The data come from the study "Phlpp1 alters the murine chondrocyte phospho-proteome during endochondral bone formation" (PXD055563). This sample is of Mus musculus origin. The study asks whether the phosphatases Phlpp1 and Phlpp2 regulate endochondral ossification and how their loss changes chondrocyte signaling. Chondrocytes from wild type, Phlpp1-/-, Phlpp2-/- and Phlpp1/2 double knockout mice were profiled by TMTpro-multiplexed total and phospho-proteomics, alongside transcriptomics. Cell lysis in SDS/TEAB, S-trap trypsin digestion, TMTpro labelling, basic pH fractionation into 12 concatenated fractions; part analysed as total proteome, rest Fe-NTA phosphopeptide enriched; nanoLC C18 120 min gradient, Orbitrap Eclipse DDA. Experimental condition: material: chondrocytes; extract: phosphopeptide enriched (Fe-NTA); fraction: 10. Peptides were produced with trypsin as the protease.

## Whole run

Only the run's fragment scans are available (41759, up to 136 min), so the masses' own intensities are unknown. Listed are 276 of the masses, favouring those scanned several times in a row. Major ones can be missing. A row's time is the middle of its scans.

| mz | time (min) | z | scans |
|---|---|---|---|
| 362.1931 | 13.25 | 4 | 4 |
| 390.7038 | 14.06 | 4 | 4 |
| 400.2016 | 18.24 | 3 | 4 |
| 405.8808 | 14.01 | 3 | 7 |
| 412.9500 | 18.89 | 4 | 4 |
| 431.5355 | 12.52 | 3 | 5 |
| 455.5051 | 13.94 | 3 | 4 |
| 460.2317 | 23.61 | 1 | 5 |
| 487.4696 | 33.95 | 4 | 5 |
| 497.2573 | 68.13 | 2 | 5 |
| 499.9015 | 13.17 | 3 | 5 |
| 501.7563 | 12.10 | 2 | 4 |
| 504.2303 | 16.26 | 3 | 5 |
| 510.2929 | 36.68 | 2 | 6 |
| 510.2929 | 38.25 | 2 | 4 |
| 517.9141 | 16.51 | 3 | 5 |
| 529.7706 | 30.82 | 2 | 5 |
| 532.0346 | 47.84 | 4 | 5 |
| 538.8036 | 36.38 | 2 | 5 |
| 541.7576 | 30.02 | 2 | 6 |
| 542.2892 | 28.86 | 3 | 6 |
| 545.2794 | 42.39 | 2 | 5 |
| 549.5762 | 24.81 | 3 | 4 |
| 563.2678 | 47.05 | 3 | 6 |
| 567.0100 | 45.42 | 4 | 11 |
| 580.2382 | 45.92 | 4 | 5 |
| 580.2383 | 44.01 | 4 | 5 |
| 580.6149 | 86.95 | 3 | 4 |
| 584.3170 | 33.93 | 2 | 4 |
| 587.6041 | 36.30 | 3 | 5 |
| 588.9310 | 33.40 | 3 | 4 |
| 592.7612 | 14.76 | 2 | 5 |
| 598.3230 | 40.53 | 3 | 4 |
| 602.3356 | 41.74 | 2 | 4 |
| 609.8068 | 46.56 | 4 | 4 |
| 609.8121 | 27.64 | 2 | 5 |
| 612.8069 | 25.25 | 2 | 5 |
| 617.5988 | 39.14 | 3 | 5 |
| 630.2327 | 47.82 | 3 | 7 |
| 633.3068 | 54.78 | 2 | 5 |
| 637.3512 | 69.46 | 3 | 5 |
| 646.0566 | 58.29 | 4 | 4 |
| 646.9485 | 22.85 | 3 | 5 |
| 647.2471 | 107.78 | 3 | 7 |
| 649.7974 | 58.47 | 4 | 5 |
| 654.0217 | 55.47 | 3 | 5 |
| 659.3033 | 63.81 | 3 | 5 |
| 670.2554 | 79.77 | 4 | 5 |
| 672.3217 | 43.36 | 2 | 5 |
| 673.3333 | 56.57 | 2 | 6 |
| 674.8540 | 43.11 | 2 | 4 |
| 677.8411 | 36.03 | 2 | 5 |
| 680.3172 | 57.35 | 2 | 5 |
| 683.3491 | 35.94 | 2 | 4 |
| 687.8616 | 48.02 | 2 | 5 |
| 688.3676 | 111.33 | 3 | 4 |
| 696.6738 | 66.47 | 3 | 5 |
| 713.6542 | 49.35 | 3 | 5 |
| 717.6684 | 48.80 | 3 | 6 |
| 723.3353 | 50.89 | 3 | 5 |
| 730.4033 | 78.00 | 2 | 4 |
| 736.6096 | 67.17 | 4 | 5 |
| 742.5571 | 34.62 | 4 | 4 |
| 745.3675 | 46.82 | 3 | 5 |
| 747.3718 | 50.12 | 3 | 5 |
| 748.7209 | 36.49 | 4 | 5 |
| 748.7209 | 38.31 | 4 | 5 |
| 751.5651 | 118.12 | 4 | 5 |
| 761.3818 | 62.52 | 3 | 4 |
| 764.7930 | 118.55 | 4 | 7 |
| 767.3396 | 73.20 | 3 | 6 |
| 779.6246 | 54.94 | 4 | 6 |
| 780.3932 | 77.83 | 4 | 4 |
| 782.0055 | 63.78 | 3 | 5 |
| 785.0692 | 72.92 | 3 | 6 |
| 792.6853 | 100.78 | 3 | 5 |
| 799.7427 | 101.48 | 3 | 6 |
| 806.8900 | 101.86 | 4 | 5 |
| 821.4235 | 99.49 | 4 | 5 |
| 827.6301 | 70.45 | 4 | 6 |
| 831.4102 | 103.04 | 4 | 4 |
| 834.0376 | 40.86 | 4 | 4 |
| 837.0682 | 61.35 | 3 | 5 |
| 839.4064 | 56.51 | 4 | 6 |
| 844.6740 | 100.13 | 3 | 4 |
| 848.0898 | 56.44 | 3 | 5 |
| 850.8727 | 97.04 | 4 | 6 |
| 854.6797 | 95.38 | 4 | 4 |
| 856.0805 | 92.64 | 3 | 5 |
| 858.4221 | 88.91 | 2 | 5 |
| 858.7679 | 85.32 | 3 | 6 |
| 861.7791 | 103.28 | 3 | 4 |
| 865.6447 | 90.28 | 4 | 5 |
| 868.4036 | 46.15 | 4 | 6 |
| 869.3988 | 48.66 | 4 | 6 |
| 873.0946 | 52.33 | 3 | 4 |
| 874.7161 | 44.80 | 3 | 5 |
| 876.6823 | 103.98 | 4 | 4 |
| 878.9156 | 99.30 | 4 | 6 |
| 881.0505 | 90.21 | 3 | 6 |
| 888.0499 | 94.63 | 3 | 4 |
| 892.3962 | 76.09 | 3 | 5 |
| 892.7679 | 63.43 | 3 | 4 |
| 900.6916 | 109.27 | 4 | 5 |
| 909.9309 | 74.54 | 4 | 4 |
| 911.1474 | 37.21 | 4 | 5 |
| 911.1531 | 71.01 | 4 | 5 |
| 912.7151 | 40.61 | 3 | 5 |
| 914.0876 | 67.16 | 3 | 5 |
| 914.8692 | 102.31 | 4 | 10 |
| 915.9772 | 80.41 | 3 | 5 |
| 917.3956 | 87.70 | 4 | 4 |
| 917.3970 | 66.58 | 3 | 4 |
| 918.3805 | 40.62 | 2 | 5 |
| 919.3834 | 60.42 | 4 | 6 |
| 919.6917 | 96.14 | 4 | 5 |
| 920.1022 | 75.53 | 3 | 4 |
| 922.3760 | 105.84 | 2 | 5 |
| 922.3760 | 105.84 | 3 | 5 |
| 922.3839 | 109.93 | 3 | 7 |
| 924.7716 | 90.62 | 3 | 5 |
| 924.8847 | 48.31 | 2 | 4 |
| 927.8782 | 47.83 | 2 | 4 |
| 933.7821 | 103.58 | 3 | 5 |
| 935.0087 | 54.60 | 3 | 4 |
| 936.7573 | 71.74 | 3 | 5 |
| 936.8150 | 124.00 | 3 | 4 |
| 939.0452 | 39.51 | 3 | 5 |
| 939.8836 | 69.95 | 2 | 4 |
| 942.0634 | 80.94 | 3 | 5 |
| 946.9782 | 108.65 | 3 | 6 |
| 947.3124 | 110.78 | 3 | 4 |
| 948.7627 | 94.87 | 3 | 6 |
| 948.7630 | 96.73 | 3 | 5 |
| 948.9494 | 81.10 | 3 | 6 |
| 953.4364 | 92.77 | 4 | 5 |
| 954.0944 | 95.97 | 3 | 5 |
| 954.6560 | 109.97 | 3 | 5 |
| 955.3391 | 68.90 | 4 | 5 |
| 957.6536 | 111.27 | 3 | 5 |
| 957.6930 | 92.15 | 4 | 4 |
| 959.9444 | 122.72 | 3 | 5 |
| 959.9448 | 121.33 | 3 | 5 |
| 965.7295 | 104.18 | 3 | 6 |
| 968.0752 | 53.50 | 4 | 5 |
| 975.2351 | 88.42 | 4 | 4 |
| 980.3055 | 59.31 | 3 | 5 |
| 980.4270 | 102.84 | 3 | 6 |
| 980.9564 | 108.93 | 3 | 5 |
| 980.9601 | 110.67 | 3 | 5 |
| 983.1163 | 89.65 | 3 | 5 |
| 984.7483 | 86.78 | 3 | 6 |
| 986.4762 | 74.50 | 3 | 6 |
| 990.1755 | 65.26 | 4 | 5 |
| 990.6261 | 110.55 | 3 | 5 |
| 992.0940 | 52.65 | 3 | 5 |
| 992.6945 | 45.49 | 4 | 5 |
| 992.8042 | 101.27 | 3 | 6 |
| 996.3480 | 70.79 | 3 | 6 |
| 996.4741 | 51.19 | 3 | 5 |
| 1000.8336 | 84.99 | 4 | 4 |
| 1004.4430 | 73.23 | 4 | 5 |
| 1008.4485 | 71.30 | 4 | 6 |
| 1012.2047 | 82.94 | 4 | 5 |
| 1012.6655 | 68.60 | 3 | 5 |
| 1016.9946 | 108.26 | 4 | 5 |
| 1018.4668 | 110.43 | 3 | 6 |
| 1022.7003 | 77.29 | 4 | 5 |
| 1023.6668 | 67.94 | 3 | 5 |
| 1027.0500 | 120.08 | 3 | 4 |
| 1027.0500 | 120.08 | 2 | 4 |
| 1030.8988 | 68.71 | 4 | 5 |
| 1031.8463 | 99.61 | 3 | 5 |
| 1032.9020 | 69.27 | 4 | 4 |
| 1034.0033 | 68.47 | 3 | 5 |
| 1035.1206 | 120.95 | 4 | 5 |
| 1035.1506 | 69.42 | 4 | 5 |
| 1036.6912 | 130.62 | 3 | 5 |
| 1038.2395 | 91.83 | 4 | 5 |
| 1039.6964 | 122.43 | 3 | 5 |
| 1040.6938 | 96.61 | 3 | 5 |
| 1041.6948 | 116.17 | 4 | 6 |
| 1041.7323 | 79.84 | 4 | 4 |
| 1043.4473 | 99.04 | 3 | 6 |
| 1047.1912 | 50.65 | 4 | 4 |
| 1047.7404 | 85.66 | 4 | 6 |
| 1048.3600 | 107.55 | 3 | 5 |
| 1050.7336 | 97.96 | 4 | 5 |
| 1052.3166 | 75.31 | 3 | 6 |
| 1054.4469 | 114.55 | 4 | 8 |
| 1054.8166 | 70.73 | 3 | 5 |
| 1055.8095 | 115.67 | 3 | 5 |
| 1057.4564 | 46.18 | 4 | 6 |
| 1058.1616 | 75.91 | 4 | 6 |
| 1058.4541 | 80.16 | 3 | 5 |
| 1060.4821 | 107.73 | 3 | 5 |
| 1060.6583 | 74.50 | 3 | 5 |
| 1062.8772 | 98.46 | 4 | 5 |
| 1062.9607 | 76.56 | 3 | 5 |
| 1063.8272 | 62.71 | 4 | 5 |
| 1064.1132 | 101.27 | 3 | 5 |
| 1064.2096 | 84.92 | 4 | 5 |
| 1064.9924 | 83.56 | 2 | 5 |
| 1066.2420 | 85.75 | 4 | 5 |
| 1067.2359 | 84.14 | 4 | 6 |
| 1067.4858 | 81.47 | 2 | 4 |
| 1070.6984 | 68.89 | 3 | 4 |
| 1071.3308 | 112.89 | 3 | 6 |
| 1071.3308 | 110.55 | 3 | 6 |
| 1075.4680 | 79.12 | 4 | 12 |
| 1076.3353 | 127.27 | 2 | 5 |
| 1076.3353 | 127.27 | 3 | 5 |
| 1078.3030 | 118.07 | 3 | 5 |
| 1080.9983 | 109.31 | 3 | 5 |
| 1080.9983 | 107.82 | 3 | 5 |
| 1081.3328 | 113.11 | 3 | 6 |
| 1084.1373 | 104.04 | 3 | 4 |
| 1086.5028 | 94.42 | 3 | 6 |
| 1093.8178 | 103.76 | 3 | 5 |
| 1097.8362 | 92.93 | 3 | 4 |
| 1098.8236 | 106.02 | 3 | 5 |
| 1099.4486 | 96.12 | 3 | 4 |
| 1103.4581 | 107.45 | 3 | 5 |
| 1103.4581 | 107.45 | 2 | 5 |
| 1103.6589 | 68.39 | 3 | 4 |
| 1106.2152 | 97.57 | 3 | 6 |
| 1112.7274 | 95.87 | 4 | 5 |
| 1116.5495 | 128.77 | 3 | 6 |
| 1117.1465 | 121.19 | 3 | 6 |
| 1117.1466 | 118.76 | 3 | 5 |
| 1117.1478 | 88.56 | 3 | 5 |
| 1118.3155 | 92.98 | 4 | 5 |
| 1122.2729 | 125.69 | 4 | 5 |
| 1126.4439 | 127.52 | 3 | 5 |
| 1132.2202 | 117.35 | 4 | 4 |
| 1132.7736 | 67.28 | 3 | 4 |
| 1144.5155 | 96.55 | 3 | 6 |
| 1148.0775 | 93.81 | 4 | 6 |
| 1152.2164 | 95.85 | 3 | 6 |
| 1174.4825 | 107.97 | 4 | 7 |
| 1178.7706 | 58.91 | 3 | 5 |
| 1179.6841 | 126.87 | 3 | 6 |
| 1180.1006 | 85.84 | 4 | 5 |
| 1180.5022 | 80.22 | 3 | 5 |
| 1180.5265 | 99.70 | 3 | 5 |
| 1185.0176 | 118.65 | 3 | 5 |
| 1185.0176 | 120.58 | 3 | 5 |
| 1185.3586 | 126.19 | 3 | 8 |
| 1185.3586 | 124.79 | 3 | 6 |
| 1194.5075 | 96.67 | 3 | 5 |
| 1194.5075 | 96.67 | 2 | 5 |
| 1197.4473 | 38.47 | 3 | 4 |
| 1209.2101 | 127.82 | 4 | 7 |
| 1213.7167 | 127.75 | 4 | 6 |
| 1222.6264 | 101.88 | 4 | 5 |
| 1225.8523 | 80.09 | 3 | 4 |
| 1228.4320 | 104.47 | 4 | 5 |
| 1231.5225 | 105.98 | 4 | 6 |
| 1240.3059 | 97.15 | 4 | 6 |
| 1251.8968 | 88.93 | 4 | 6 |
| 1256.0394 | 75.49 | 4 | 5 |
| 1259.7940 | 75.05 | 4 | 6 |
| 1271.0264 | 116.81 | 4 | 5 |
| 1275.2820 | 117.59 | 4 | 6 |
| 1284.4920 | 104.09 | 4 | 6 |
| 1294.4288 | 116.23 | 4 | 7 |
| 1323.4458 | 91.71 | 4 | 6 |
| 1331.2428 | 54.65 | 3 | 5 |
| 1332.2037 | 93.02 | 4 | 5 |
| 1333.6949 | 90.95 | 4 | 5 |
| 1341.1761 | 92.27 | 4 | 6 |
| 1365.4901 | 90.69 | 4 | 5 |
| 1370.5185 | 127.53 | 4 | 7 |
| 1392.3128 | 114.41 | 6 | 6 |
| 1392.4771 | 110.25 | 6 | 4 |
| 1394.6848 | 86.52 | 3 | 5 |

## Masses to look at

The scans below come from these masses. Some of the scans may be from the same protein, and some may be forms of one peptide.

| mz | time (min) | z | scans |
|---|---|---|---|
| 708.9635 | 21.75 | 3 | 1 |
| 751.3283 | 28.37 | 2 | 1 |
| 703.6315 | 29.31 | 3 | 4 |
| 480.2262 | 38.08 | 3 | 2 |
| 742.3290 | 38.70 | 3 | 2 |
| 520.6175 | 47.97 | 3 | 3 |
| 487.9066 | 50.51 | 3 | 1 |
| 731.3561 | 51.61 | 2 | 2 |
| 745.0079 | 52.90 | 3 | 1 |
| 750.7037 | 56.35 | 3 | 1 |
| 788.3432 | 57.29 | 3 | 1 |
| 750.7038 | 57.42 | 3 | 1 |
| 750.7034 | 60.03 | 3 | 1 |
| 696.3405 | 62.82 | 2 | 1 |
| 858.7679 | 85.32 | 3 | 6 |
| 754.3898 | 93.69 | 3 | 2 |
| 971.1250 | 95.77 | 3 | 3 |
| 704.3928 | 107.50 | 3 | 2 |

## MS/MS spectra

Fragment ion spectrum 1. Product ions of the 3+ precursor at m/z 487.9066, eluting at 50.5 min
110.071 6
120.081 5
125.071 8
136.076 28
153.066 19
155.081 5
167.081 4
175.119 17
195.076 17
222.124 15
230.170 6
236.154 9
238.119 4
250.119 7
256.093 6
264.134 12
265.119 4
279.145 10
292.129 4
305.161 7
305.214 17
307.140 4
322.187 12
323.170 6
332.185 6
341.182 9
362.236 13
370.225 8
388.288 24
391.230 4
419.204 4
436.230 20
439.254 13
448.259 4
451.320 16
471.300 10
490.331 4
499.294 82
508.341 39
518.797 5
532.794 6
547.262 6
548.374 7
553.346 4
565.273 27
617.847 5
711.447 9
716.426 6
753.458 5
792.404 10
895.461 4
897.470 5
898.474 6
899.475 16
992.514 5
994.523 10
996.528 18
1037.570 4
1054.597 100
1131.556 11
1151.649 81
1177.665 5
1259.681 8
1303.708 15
Fragment assignments: 120.081: imm F, 155.081: int. PG, 175.119: y1, 305.161: y2-NH3, 305.214: whole tag, 322.187: y2, 419.204: y3-NH3, 436.230: y3, 490.331: int. GK[+304.2071], 499.294: y5²⁺, 518.797: y6-H2O²⁺, 547.262: y4-H2O, 565.273: y4, 617.847: y8-H3PO4²⁺, 716.426: int. PGK[+304.2071]E, 1037.570: y6-NH3, 1054.597: y6, 1151.649: y7
Best match: [+42.0106]-ST[+79.9663]PGK[+304.2071]ENFR - fairly high
From: Importin subunit alpha-5 (Kpna1, Q60960)

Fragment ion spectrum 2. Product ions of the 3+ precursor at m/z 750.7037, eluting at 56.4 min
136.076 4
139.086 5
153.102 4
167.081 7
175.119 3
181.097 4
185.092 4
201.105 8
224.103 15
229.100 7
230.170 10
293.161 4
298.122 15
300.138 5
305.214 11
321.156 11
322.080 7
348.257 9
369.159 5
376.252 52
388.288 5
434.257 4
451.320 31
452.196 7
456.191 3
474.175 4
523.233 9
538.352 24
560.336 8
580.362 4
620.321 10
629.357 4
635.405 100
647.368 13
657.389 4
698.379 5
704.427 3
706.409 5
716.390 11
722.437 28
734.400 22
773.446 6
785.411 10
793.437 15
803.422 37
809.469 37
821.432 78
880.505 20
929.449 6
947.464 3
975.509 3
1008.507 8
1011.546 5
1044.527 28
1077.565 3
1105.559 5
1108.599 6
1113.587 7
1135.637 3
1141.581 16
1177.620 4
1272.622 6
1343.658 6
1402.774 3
Fragment assignments: 167.081: int. PS-H2O, 185.092: int. PS, 201.105: int. PM-CO, 229.100: int. PM, 300.138: int. PMA, 305.214: whole tag, 322.080: int. PGS[+79.9663], 348.257: a1, 376.252: b1, 451.320: y1, 538.352: y2, 560.336: b3, 629.357: b4-H2O, 635.405: y3, 647.368: b4, 704.427: y4-H2O, 706.409: a5, 716.390: b5-H2O, 722.437: y4, 734.400: b5, 793.437: a6, 803.422: b6-H2O, 809.469: y5, 821.432: b6, 880.505: y6, 975.509: b8, 1011.546: y7, 1044.527: b9-H3PO4, 1108.599: y8, 1141.581: b10-H3PO4, 1177.620: y9-H3PO4, 1272.622: b11-H3PO4, 1343.658: b12-H3PO4
Best match: [+304.2071]-APSSSSPGS[+79.9663]PMASSPSK[+304.2071] - high
From: Golgi-specific brefeldin A-resistance guanine nucleotide exchange factor 1 (Gbf1, Q6DFZ1)

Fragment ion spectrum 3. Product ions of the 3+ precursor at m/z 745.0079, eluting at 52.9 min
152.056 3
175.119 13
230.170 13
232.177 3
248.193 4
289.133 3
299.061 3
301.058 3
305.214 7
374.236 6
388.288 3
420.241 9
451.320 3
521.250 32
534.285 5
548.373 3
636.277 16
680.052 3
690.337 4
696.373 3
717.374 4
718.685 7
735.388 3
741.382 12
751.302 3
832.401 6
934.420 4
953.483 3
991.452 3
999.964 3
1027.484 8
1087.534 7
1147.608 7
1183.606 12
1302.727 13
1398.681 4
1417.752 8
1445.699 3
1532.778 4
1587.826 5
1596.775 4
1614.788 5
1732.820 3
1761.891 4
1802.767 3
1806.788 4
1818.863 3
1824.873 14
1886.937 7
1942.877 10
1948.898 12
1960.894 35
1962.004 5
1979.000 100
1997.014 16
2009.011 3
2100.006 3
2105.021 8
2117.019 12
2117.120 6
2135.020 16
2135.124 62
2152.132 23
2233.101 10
Fragment assignments: 175.119: y1, 289.133: y2-NH3, 305.214: whole tag, 420.241: b1, 521.250: y4, 534.285: b2, 636.277: y5, 690.337: b4-H3PO4, 751.302: y6, 1183.606: y7, 1445.699: y9, 1614.788: b9-H3PO4
Best match: [+304.2071]-DNSS[+79.9663]FDK[+304.2071]DDSQMR - low; [+304.2071]-DNS[+79.9663]SFDK[+304.2071]DDSQMR - low
From: a variant or close relative of R3H domain-containing protein 2 (R3hdm2, Q80TM6)

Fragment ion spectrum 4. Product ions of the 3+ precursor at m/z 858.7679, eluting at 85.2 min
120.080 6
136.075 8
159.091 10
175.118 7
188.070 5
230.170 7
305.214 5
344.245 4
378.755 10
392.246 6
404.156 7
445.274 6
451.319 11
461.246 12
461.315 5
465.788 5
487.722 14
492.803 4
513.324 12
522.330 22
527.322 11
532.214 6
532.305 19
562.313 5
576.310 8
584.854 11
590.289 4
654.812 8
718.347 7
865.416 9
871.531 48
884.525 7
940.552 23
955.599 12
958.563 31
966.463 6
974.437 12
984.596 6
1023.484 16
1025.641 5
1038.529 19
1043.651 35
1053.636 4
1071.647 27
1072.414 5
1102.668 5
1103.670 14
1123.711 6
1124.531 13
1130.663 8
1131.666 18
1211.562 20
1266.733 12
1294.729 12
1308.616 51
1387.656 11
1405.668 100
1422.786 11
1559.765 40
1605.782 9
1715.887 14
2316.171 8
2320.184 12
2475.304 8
Fragment assignments: 120.080: imm F, 175.118: y1, 305.214: whole tag, 344.245: b3²⁺, 378.755: b4-H3PO4²⁺, 461.246: y4, 461.315: b1, 576.310: b7-H2O²⁺, 584.854: b8-H3PO4²⁺, 590.289: y5, 654.812: y12²⁺, 718.347: y6, 865.416: y7, 871.531: b5-H3PO4, 958.563: b6-H3PO4, 966.463: y8, 1023.484: y9, 1038.529: b6-H2O, 1071.647: b7-H3PO4, 1124.531: y10, 1211.562: y11, 1308.616: y12, 1387.656: y13-H2O, 1405.668: y13, 1605.782: y15
Best match: [+304.2071]-RLLS[+79.9663]DSLPPSTGTFQEAQSR - high
From: Talin-1 (Tln1, P26039)

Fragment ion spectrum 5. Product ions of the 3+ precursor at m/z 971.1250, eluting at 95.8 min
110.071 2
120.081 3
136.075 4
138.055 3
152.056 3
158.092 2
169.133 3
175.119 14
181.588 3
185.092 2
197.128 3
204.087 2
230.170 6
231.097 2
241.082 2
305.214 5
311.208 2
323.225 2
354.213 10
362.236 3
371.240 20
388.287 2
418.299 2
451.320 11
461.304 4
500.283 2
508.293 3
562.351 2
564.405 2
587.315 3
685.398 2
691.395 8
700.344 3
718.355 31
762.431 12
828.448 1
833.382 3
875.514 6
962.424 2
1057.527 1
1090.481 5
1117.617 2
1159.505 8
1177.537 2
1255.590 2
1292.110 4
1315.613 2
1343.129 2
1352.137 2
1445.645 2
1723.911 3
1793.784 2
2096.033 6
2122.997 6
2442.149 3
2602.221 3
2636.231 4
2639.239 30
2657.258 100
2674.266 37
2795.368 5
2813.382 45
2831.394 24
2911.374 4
Fragment assignments: 120.081: imm F, 158.092: y1-NH3, 175.119: y1, 305.214: whole tag, 354.213: y3-NH3, 362.236: b1, 371.240: y3, 461.304: b2, 500.283: y4, 562.351: b3, 587.315: y5, 691.395: b4, 700.344: y6-H2O, 718.355: y6, 762.431: b5, 833.382: y7, 875.514: b6, 962.424: y8, 1090.481: y9, 1117.617: b8, 1159.505: y10-H3PO4, 1315.613: y11-H3PO4, 1723.911: b13-H3PO4, 2096.033: b16-H3PO4, 2122.997: y18-H3PO4, 2911.374: parent
Best match: [+304.2071]-GVTEAIQNFSFRS[+79.9663]QEDMSEPVR - fairly high; [+304.2071]-GVTEAIQNFS[+79.9663]FRSQEDMSEPVR - very low
From: CLIP-associating protein 2 (Clasp2, Q8BRT1)

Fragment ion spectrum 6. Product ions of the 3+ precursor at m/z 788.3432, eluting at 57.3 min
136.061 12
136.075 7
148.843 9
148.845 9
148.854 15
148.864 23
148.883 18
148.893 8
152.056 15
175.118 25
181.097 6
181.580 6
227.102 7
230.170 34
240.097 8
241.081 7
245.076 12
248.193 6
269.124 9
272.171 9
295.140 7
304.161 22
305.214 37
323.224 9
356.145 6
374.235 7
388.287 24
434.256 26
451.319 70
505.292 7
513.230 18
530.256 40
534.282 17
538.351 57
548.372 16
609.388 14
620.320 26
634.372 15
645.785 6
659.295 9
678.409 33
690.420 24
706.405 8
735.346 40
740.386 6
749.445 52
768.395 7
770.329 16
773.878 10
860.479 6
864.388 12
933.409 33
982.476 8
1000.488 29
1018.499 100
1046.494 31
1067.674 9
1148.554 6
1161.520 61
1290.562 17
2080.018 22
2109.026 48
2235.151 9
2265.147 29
Fragment assignments: 305.214: whole tag, 434.256: b1, 451.319: y1, 505.292: b2, 538.351: y2, 609.388: y3, 620.320: b3, 678.409: y4-H3PO4, 735.346: b4, 749.445: y5-H3PO4, 864.388: b5, 933.409: b6-H3PO4, 1046.494: b7-H3PO4, 1161.520: b8-H3PO4, 1290.562: b9-H3PO4
Best match: [+304.2071]-EADDES[+79.9663]LDEQAS[+79.9663]ASK[+304.2071] - high
From: Cdc42 effector protein 4 (Cdc42ep4, Q9JM96)

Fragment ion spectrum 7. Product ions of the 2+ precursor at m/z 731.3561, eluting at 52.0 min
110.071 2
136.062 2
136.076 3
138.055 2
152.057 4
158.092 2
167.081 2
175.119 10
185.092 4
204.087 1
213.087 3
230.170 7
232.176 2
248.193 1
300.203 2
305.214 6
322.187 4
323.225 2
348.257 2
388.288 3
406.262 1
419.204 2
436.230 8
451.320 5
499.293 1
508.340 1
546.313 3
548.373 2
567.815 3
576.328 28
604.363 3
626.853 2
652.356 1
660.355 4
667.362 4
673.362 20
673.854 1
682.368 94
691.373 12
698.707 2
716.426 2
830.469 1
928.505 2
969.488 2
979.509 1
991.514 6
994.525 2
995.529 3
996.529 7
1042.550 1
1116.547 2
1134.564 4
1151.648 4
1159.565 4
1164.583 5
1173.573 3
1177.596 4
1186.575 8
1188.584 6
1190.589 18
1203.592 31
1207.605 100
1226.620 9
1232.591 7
The same neutral mass as scan 1, in a different charge state. A modification may sit on another residue here, which would move the fragments between the two sites. The peaks in common include scan 1's y1, y2, y3, y5²⁺ and y7.
Fragment assignments: 158.092: y1-NH3, 175.119: y1, 213.087: b2-H3PO4, 305.214: whole tag, 322.187: y2, 419.204: y3-NH3, 436.230: y3, 499.293: y5²⁺, 567.815: y7-NH3²⁺, 576.328: y7²⁺, 626.853: y8²⁺, 682.368: parent-H3PO4²⁺, 716.426: int. PGK[+304.2071]E, 830.469: int. PGK[+304.2071]EN, 928.505: b6-H3PO4, 1042.550: b7-H3PO4, 1151.648: y7
Best match: [+42.0106]-S[+79.9663]TPGK[+304.2071]ENFR - fairly high; [+42.0106]-ST[+79.9663]PGK[+304.2071]ENFR - very low
From: Importin subunit alpha-5 (Kpna1, Q60960)

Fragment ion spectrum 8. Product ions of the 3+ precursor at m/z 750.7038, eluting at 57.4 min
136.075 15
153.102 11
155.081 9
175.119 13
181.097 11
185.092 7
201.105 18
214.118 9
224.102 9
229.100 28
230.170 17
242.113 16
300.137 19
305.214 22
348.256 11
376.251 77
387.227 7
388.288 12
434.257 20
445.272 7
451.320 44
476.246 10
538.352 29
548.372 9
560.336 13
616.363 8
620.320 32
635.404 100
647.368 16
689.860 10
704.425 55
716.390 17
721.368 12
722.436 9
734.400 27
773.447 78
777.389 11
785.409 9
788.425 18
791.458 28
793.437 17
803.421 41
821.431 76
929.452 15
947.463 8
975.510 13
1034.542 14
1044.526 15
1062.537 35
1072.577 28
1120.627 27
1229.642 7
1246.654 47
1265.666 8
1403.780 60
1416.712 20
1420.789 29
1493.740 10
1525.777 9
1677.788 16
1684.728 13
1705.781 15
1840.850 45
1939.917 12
The same precursor as scan 2. A modification may sit on another residue here, which would move the fragments between the two sites. Shared peaks include that scan's b4, b5, b6, b8, y1, y2, y3 and y4.
Fragment assignments: 155.081: int. PG, 185.092: int. PS, 201.105: int. PM-CO, 224.102: int. SPG-H2O, 229.100: int. PM, 242.113: int. SPG, 300.137: int. PMA, 305.214: whole tag, 348.256: a1, 376.251: b1, 451.320: y1, 538.352: y2, 560.336: b3, 635.404: y3, 647.368: b4, 704.425: y4-H2O, 716.390: b5-H2O, 722.436: y4, 734.400: b5, 791.458: y5-H3PO4, 793.437: a6, 803.421: b6-H2O, 821.431: b6, 975.510: b8, 1034.542: a9, 1044.526: b9-H2O, 1062.537: b9
Best match: [+304.2071]-APSSSSPGSPMAS[+79.9663]SPSK[+304.2071] - medium; [+304.2071]-APSSSSPGSPMASS[+79.9663]PSK[+304.2071] - very low
From: Golgi-specific brefeldin A-resistance guanine nucleotide exchange factor 1 (Gbf1, Q6DFZ1)

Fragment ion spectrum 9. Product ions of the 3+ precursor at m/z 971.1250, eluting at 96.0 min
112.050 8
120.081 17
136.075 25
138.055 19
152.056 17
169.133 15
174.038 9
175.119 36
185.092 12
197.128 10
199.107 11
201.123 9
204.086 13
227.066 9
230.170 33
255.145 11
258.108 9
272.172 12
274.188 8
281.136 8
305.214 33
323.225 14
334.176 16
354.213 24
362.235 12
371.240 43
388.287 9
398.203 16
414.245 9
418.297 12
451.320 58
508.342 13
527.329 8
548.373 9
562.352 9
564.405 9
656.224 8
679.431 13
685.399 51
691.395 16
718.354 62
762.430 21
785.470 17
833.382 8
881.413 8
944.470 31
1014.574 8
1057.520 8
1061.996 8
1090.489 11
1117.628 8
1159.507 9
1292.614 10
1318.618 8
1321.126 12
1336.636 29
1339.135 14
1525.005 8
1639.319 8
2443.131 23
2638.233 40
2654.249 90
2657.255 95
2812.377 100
The same precursor as scan 5 and at about the same time. The peaks in common include scan 5's b4, b5, b8, y1, y3, y6, y7 and y9.
Fragment assignments: 120.081: imm F, 175.119: y1, 274.188: y2, 305.214: whole tag, 354.213: y3-NH3, 362.235: b1, 371.240: y3, 562.352: b3, 691.395: b4, 718.354: y6, 762.430: b5, 833.382: y7, 1061.996: y18-H3PO4²⁺, 1090.489: y9, 1117.628: b8, 1159.507: y10-H3PO4, 2443.131: b19-H3PO4
Best match: [+304.2071]-GVTEAIQNFSFRS[+79.9663]QEDMSEPVR - fairly high; [+304.2071]-GVTEAIQNFS[+79.9663]FRSQEDMSEPVR - very low
From: CLIP-associating protein 2 (Clasp2, Q8BRT1)

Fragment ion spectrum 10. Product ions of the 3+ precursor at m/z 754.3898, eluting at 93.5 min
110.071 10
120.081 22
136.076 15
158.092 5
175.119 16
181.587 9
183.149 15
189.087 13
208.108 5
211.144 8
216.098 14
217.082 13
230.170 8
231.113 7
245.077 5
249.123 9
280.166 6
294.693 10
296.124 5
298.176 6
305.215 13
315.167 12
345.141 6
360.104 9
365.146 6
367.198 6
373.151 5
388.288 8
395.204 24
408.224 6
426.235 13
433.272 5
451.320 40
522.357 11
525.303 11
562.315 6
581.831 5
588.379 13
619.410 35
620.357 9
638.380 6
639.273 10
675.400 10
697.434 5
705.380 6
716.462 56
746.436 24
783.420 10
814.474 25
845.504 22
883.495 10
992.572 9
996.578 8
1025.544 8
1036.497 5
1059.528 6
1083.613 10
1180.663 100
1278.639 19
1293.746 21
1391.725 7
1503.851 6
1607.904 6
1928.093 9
Fragment assignments: 120.081: imm F, 305.215: whole tag, 433.272: b1, 451.320: y1, 522.357: y2, 562.315: b2, 619.410: y3, 675.400: b3, 716.462: y4, 746.436: b4, 845.504: b5, 992.572: b6
Best match: [+304.2071]-QELAVFC[+57.0215]S[+79.9663]PEPPAK[+304.2071] - high
From: Talin-1 (Tln1, P26039)

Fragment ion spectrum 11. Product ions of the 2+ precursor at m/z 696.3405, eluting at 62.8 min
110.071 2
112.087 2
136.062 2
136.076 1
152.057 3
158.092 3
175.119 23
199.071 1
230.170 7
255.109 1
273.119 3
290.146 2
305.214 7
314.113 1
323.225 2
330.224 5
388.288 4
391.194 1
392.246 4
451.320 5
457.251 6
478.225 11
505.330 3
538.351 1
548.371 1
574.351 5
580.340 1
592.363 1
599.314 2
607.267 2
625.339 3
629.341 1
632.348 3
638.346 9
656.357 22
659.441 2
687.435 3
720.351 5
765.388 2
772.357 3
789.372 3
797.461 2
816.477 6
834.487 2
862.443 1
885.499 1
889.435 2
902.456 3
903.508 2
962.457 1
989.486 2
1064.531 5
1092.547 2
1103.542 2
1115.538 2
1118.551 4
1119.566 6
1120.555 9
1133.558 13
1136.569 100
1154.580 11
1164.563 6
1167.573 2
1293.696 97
Fragment assignments: 112.087: imm R-NH3, 158.092: y1-NH3, 175.119: y1, 273.119: y2-NH3, 290.146: y2, 305.214: whole tag, 391.194: y3, 392.246: b1, 478.225: y4, 505.330: b2, 574.351: b3-H3PO4, 607.267: y5, 687.435: b4-H3PO4, 720.351: y6, 789.372: y7-H3PO4, 816.477: b5-H3PO4, 902.456: y8-H3PO4, 903.508: b6-H3PO4
Best match: [+304.2071]-SLS[+79.9663]LESTDR - high
From: Serine/threonine-protein kinase MRCK alpha (Cdc42bpa, Q3UU96)

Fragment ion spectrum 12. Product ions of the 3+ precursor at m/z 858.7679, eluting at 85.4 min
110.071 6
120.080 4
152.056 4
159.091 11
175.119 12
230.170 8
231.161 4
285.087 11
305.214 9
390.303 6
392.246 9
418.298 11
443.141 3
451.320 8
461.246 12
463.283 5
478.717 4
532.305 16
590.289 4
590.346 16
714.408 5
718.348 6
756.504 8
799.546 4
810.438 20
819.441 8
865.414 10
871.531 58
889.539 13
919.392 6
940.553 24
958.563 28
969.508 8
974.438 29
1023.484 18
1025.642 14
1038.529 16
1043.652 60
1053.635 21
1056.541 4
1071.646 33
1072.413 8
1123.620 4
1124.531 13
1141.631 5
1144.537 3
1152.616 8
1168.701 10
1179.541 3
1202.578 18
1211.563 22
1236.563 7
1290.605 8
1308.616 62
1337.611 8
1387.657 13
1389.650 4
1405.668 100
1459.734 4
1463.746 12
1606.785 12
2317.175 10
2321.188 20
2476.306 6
Same precursor as scan 4 and at about the same time. Recurring here: scan 4's y5, y6, y7, y9, y10, y11, y12 and y13.
Fragment assignments: 120.080: imm F, 175.119: y1, 231.161: b1²⁺, 305.214: whole tag, 461.246: y4, 590.289: y5, 718.348: y6, 756.504: b4-H3PO4, 865.414: y7, 871.531: b5-H3PO4, 958.563: b6-H3PO4, 969.508: b5, 1023.484: y9, 1038.529: b6-H2O, 1056.541: b6, 1071.646: b7-H3PO4, 1124.531: y10, 1168.701: b8-H3PO4, 1211.563: y11, 1290.605: y12-H2O, 1308.616: y12, 1387.657: y13-H2O, 1405.668: y13
Best match: [+304.2071]-RLLS[+79.9663]DSLPPSTGTFQEAQSR - fairly high; [+304.2071]-RLLSDS[+79.9663]LPPSTGTFQEAQSR - very low
From: Talin-1 (Tln1, P26039)

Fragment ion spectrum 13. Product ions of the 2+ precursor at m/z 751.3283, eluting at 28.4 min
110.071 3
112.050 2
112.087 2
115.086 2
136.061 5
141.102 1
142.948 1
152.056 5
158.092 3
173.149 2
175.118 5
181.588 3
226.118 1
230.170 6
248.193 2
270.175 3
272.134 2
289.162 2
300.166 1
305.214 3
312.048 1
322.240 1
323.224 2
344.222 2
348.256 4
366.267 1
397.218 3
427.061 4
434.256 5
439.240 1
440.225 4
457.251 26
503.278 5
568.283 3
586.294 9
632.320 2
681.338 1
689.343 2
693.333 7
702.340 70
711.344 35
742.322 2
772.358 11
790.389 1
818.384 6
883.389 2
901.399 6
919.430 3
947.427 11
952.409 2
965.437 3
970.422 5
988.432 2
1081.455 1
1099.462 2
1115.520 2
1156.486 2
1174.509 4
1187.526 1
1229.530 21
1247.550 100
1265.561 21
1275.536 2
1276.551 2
Fragment assignments: 112.087: imm R-NH3, 158.092: y1-NH3, 175.118: y1, 226.118: int. PAG, 272.134: y3-NH3, 289.162: y3, 305.214: whole tag, 434.256: b1, 440.225: y5-NH3, 457.251: y5, 503.278: b2-H3PO4, 568.283: y6-H2O, 586.294: y6, 632.320: b3-H3PO4, 689.343: b4-H3PO4, 702.340: parent-H3PO4²⁺, 742.322: parent-H2O²⁺, 772.358: y8, 818.384: b5-H3PO4, 883.389: y9-H2O, 901.399: y9, 947.427: b6-H3PO4, 970.422: y10-H3PO4, 1115.520: b8-H3PO4
Best match: [+304.2071]-ES[+79.9663]EGEEPAGGR - high
From: RRP15-like protein (Rrp15, Q9CYX7)

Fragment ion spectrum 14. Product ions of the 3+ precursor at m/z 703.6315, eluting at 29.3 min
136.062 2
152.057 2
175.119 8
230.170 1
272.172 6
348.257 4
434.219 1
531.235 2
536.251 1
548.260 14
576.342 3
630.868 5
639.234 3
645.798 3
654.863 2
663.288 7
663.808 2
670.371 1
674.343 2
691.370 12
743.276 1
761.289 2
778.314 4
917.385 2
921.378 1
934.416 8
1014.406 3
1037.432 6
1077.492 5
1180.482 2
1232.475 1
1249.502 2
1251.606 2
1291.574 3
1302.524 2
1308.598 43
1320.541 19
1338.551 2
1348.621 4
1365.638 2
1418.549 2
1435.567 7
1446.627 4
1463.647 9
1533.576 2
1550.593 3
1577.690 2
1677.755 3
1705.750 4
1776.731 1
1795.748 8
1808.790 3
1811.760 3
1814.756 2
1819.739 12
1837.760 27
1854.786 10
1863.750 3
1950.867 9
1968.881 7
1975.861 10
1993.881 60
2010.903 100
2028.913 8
Fragment assignments: 175.119: y1, 434.219: y3, 531.235: y4-NH3, 548.260: y4, 576.342: b2, 663.288: y5, 674.343: b3-NH3, 691.370: b3, 761.289: y6-NH3, 778.314: y6, 917.385: y7-NH3, 934.416: y7, 1077.492: b7-H3PO4, 1180.482: y9, 1249.502: y10-H3PO4, 1320.541: y11-H3PO4, 1348.621: b9-H3PO4, 1435.567: y12-H3PO4, 1463.647: b10-H3PO4, 1550.593: y13-H3PO4, 1577.690: b11-H3PO4, 1705.750: b12-H3PO4
Best match: [+304.2071]-RDDAS[+79.9663]MDRDDNQMR - high
From: R3H domain-containing protein 2 (R3hdm2, Q80TM6)

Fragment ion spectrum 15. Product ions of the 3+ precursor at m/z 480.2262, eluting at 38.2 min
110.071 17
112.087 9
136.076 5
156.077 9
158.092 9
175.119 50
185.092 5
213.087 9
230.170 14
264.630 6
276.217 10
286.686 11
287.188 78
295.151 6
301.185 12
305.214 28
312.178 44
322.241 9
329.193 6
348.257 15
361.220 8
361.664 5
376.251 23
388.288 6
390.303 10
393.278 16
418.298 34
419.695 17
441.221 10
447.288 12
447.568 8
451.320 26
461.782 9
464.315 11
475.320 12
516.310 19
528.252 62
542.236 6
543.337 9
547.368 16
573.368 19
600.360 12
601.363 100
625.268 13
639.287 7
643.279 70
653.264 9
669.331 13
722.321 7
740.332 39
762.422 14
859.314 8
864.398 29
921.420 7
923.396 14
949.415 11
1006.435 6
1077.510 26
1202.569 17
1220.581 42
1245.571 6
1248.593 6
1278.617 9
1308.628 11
Fragment assignments: 110.071: imm H, 112.087: imm R-NH3, 158.092: y1-NH3, 175.119: y1, 185.092: int. PD-CO, 213.087: int. PD, 264.630: y4²⁺, 295.151: y2-NH3, 305.214: whole tag, 312.178: y2, 361.664: y6-H2O²⁺, 390.303: a1, 418.298: b1, 441.221: y3, 447.568: parent-H3PO4³⁺, 475.320: b2, 528.252: y4, 601.363: b4-H3PO4, 625.268: y5-H2O, 643.279: y5, 722.321: y6-H2O, 740.332: y6, 923.396: y9-H3PO4
Best match: [+304.2071]-LGS[+79.9663]GPDSEHR - high
From: PWWP domain-containing protein 2B (Pwwp2b, E9Q9M8)

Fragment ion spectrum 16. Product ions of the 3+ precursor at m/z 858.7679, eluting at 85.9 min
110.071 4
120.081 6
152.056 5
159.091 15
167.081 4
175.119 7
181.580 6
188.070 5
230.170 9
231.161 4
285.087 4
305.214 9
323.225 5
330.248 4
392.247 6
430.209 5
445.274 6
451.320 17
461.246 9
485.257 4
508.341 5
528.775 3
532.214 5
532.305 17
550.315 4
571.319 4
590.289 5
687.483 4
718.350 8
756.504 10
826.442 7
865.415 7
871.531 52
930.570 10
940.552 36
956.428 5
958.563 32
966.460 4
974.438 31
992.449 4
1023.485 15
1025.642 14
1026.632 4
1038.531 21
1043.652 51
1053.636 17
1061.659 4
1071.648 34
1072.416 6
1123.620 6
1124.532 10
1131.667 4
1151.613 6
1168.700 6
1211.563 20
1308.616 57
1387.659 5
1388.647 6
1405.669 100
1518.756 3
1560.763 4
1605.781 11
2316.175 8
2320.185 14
Same precursor as scan 4. Shared peaks include scan 4's y7, y8, y9, y10, y11, y12, y13 and y15.
Fragment assignments: 120.081: imm F, 175.119: y1, 231.161: b1²⁺, 305.214: whole tag, 461.246: y4, 485.257: b5²⁺, 528.775: b6²⁺, 590.289: y5, 687.483: b3, 718.350: y6, 756.504: b4-H3PO4, 865.415: y7, 871.531: b5-H3PO4, 958.563: b6-H3PO4, 966.460: y8, 1023.485: y9, 1038.531: b6-H2O, 1071.648: b7-H3PO4, 1124.532: y10, 1151.613: b7-H2O, 1168.700: b8-H3PO4, 1211.563: y11, 1308.616: y12, 1387.659: y13-H2O, 1388.647: y13-NH3, 1405.669: y13, 1518.756: y14, 1605.781: y15
Best match: [+304.2071]-RLLS[+79.9663]DSLPPSTGTFQEAQSR - high
From: Talin-1 (Tln1, P26039)

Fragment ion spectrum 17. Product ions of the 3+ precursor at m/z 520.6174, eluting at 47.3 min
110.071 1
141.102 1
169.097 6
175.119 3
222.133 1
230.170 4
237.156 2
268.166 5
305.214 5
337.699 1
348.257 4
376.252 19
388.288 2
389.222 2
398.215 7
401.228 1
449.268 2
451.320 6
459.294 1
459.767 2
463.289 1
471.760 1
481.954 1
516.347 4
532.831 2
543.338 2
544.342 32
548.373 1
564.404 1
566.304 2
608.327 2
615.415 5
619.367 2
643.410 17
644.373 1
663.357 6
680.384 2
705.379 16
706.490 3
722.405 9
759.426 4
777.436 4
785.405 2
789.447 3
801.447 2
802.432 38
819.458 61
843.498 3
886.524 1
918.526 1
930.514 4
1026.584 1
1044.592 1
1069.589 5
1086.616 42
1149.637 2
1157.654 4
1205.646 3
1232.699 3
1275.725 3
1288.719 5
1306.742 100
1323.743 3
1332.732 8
Fragment assignments: 141.102: int. PA-CO, 169.097: int. PA, 175.119: y1, 268.166: int. PAV, 305.214: whole tag, 348.257: a1, 376.252: b1, 398.215: y4-H3PO4, 459.767: y9-H3PO4²⁺, 516.347: a3, 532.831: b8²⁺, 544.342: b3, 615.415: a4, 643.410: b4, 644.373: b11-H3PO4²⁺, 722.405: y7-H3PO4, 819.458: y8-H3PO4, 918.526: y9-H3PO4, 1086.616: y11-H3PO4
Best match: [+304.2071]-APAVPPARPGS[+79.9663]R - high
From: Dynamin-1 (Dnm1, P39053)

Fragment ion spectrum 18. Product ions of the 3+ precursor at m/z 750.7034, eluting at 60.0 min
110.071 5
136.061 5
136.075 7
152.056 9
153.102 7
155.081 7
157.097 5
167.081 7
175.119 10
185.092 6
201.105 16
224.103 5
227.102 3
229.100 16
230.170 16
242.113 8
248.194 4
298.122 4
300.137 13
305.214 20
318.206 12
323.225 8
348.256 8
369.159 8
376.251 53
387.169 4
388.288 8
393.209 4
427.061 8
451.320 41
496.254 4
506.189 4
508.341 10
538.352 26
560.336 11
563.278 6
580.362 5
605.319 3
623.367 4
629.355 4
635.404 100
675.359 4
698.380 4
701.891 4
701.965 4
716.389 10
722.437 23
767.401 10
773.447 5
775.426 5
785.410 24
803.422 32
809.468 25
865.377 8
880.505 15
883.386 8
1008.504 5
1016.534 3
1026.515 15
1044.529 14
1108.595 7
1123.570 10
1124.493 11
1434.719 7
Fragment assignments: 155.081: int. PG, 157.097: int. PS-CO, 167.081: int. PS-H2O, 185.092: int. PS, 201.105: int. PM-CO, 224.103: int. SPG-H2O, 229.100: int. PM, 242.113: int. SPG, 300.137: int. PMA, 305.214: whole tag, 318.206: y3²⁺, 348.256: a1, 376.251: b1, 387.169: int. SPMA, 451.320: y1, 538.352: y2, 560.336: b3, 629.355: b4-H3PO4, 635.404: y3, 675.359: y11²⁺, 716.389: b5-H3PO4, 722.437: y4, 803.422: b6-H3PO4, 809.468: y5, 880.505: y6, 883.386: b6-H2O, 1044.529: b9-H3PO4, 1108.595: y8, 1124.493: b9-H2O
Best match: [+304.2071]-APSS[+79.9663]SSPGSPMASSPSK[+304.2071] - low; [+304.2071]-APSSSS[+79.9663]PGSPMASSPSK[+304.2071] - very low; [+304.2071]-APSSS[+79.9663]SPGSPMASSPSK[+304.2071] - very low
From: Golgi-specific brefeldin A-resistance guanine nucleotide exchange factor 1 (Gbf1, Q6DFZ1)

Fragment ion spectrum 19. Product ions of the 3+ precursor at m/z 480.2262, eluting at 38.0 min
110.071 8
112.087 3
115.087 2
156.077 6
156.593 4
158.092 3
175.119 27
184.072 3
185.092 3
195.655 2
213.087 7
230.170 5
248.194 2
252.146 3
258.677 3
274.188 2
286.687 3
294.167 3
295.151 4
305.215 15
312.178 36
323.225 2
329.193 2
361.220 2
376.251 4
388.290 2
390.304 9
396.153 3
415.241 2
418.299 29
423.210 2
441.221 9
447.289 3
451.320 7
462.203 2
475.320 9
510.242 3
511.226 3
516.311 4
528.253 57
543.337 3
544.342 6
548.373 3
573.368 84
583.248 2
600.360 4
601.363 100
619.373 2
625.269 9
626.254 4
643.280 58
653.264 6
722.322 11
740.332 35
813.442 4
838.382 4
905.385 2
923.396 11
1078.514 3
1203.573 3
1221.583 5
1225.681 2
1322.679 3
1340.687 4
Same precursor as scan 15 and at about the same time. The peaks in common include that scan's b1, b2, y1, y2, y3, y4, y5 and y6.
Fragment assignments: 110.071: imm H, 112.087: imm R-NH3, 156.593: y2²⁺, 158.092: y1-NH3, 175.119: y1, 185.092: int. PD-CO, 213.087: int. PD, 294.167: y2-H2O, 295.151: y2-NH3, 305.215: whole tag, 312.178: y2, 390.304: a1, 418.299: b1, 423.210: y3-H2O, 441.221: y3, 462.203: y9-H3PO4²⁺, 475.320: b2, 510.242: y4-H2O, 511.226: y4-NH3, 528.253: y4, 544.342: b3-H3PO4, 601.363: b4-H3PO4, 625.269: y5-H2O, 626.254: y5-NH3, 643.280: y5, 722.322: y6-H2O, 740.332: y6, 813.442: b6-H3PO4, 923.396: y9-H3PO4
Best match: [+304.2071]-LGS[+79.9663]GPDSEHR - high
From: PWWP domain-containing protein 2B (Pwwp2b, E9Q9M8)

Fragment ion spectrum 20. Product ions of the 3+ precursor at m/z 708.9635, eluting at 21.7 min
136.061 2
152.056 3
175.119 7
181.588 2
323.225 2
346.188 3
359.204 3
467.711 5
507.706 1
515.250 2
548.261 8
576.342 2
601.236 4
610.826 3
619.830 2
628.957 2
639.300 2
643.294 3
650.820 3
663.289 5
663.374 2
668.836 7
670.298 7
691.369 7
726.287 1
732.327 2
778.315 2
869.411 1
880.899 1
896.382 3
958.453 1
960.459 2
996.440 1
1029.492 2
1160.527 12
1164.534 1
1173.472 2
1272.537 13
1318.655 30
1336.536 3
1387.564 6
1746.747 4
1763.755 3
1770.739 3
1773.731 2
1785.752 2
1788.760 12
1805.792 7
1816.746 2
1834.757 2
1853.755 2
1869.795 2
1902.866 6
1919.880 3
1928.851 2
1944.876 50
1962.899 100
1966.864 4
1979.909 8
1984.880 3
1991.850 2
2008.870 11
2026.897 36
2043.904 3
Compared with scan 14, the neutral mass is about 16.00 Da heavier. Recurring here: that scan's b2, b3, y1, y4, y5 and y6.
Fragment assignments: 175.119: y1, 346.188: b3²⁺, 467.711: y7²⁺, 548.261: y4, 576.342: b2, 663.289: y5, 663.374: a3, 691.369: b3, 726.287: y12-H3PO4²⁺, 778.315: y6, 1336.536: y11-H3PO4
Best match: [+304.2071]-RDDAS[+79.9663]M[+15.9949]DRDDNQMR - fairly high
From: R3H domain-containing protein 2 (R3hdm2, Q80TM6)

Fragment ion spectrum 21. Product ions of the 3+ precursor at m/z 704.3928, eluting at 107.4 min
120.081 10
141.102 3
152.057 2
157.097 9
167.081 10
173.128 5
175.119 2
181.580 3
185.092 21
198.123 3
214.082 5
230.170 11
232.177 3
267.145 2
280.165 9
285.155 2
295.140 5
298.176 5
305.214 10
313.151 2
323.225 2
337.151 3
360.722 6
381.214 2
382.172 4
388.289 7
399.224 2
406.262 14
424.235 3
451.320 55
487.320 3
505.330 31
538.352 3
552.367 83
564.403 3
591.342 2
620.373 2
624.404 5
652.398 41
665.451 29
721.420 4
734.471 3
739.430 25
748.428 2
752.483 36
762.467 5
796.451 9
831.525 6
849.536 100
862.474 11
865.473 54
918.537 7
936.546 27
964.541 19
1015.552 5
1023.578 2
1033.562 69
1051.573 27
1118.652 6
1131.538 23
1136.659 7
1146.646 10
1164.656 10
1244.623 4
Fragment assignments: 120.081: imm F, 157.097: int. PS-CO, 167.081: int. PS-H2O, 185.092: int. PS, 280.165: int. SIP-H2O, 298.176: int. SIP, 305.214: whole tag, 399.224: int. PSIT, 406.262: b1, 451.320: y1, 487.320: b2-H2O, 505.330: b2, 552.367: y2, 624.404: a3, 652.398: b3, 665.451: y3, 721.420: b4-H2O, 734.471: y4-H2O, 739.430: b4, 752.483: y4, 796.451: b5, 831.525: y5-H2O, 849.536: y5, 865.473: b6-H3PO4, 964.541: b7-H3PO4, 1051.573: b8-H3PO4, 1131.538: b8-H2O, 1164.656: b9-H3PO4, 1244.623: b9-H2O
Best match: [+304.2071]-TVFSGS[+79.9663]VSIPSITK[+304.2071] - high
From: Serine/threonine-protein kinase MRCK alpha (Cdc42bpa, Q3UU96)

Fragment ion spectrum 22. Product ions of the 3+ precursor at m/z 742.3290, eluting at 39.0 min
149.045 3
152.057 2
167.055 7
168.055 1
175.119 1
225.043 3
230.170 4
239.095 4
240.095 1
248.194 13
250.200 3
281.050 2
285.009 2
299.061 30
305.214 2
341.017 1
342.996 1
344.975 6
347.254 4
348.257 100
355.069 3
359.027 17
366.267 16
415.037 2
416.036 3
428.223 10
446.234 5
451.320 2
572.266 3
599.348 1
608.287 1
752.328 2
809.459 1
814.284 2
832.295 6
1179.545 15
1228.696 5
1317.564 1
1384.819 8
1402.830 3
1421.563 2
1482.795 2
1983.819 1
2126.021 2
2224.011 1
Fragment assignments: 175.119: y1, 305.214: whole tag, 1179.545: y11
Best match: [+304.2071]-GMLS[+79.9663]DTGTPVC[+57.0215]VGSC[+57.0215]GSR - very low; [+304.2071]-GMLSDT[+79.9663]GTPVC[+57.0215]VGSC[+57.0215]GSR - very low; [+304.2071]-GMLSDTGT[+79.9663]PVC[+57.0215]VGSC[+57.0215]GSR - very low
From: Mucosal addressin cell adhesion molecule 1 (Madcam1, Q61826), if the peptide is right

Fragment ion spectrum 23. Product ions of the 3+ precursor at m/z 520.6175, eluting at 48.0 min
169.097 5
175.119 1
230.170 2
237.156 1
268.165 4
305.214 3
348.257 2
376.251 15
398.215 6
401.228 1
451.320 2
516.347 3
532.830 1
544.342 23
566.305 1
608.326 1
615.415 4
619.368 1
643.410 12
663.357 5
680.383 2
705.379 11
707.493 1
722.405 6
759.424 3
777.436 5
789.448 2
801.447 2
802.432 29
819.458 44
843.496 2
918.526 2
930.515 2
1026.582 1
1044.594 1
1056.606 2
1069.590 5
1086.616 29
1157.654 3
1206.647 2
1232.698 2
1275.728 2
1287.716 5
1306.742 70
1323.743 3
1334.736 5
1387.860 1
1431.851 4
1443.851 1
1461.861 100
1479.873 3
Same precursor as scan 17. Recurring here: scan 17's b1, b3, b4, b8²⁺ and y1.
Fragment assignments: 175.119: y1, 268.165: int. PAV, 305.214: whole tag, 348.257: a1, 376.251: b1, 398.215: y4-H3PO4, 516.347: a3, 532.830: b8²⁺, 544.342: b3, 615.415: a4, 643.410: b4, 722.405: y7-H3PO4, 819.458: y8-H3PO4, 918.526: y9-H3PO4, 1086.616: y11-H3PO4
Best match: [+304.2071]-APAVPPARPGS[+79.9663]R - high
From: Dynamin-1 (Dnm1, P39053)

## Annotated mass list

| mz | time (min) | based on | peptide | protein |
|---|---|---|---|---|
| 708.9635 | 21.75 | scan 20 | [+304.2071]-RDDAS[+79.9663]M[+15.9949]DRDDNQMR | R3hdm2 |
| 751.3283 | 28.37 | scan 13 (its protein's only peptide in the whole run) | [+304.2071]-ES[+79.9663]EGEEPAGGR | Rrp15 (rests on one peptide) |
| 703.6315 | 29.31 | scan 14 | [+304.2071]-RDDAS[+79.9663]MDRDDNQMR | R3hdm2 |
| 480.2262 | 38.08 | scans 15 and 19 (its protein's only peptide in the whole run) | [+304.2071]-LGS[+79.9663]GPDSEHR | Pwwp2b (rests on one peptide) |
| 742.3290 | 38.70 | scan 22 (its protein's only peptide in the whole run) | [+304.2071]-GMLS[+79.9663]DTGTPVC[+57.0215]VGSC[+57.0215]GSR (only a guess) | Madcam1, if the peptide is right (rests on one peptide) |
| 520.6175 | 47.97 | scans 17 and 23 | [+304.2071]-APAVPPARPGS[+79.9663]R | Dnm1 |
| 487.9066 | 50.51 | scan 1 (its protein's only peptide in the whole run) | [+42.0106]-ST[+79.9663]PGK[+304.2071]ENFR | Kpna1 (rests on one peptide) |
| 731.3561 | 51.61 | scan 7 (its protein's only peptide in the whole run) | [+42.0106]-S[+79.9663]TPGK[+304.2071]ENFR (site uncertain) | Kpna1 (rests on one peptide) |
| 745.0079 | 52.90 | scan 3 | [+304.2071]-DNSS[+79.9663]FDK[+304.2071]DDSQMR (site uncertain) | a variant or close relative of R3hdm2 |
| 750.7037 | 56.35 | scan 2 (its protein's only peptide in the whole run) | [+304.2071]-APSSSSPGS[+79.9663]PMASSPSK[+304.2071] | Gbf1 (rests on one peptide) |
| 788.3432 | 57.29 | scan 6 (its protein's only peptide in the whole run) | [+304.2071]-EADDES[+79.9663]LDEQAS[+79.9663]ASK[+304.2071] | Cdc42ep4 (rests on one peptide) |
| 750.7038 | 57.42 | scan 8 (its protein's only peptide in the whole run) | [+304.2071]-APSSSSPGSPMAS[+79.9663]SPSK[+304.2071] (site uncertain) | Gbf1 (rests on one peptide) |
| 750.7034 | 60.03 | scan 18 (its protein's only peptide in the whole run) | [+304.2071]-APSS[+79.9663]SSPGSPMASSPSK[+304.2071] (site uncertain) | Gbf1 (rests on one peptide) |
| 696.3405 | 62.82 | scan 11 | [+304.2071]-SLS[+79.9663]LESTDR | Cdc42bpa |
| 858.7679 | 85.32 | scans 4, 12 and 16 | [+304.2071]-RLLS[+79.9663]DSLPPSTGTFQEAQSR | Tln1 |
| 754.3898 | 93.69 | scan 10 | [+304.2071]-QELAVFC[+57.0215]S[+79.9663]PEPPAK[+304.2071] | Tln1 |
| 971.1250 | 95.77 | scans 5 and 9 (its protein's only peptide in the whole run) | [+304.2071]-GVTEAIQNFSFRS[+79.9663]QEDMSEPVR (site uncertain) | Clasp2 (rests on one peptide) |
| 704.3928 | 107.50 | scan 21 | [+304.2071]-TVFSGS[+79.9663]VSIPSITK[+304.2071] | Cdc42bpa |

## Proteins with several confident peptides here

- Scans 3, 14 and 20: 2 peptides of R3H domain-containing protein 2 (R3hdm2, Q80TM6) or of its close relatives.
- Scans 4, 10, 12 and 16: 2 peptides of Talin-1 (Tln1, P26039). These scans cover residues 1222-1241 and 2155-2168 of its 2541 residues.
- Scans 11 and 21: 2 peptides of Serine/threonine-protein kinase MRCK alpha (Cdc42bpa, Q3UU96). These scans cover residues 1593-1606 and 1706-1714 of its 1719 residues.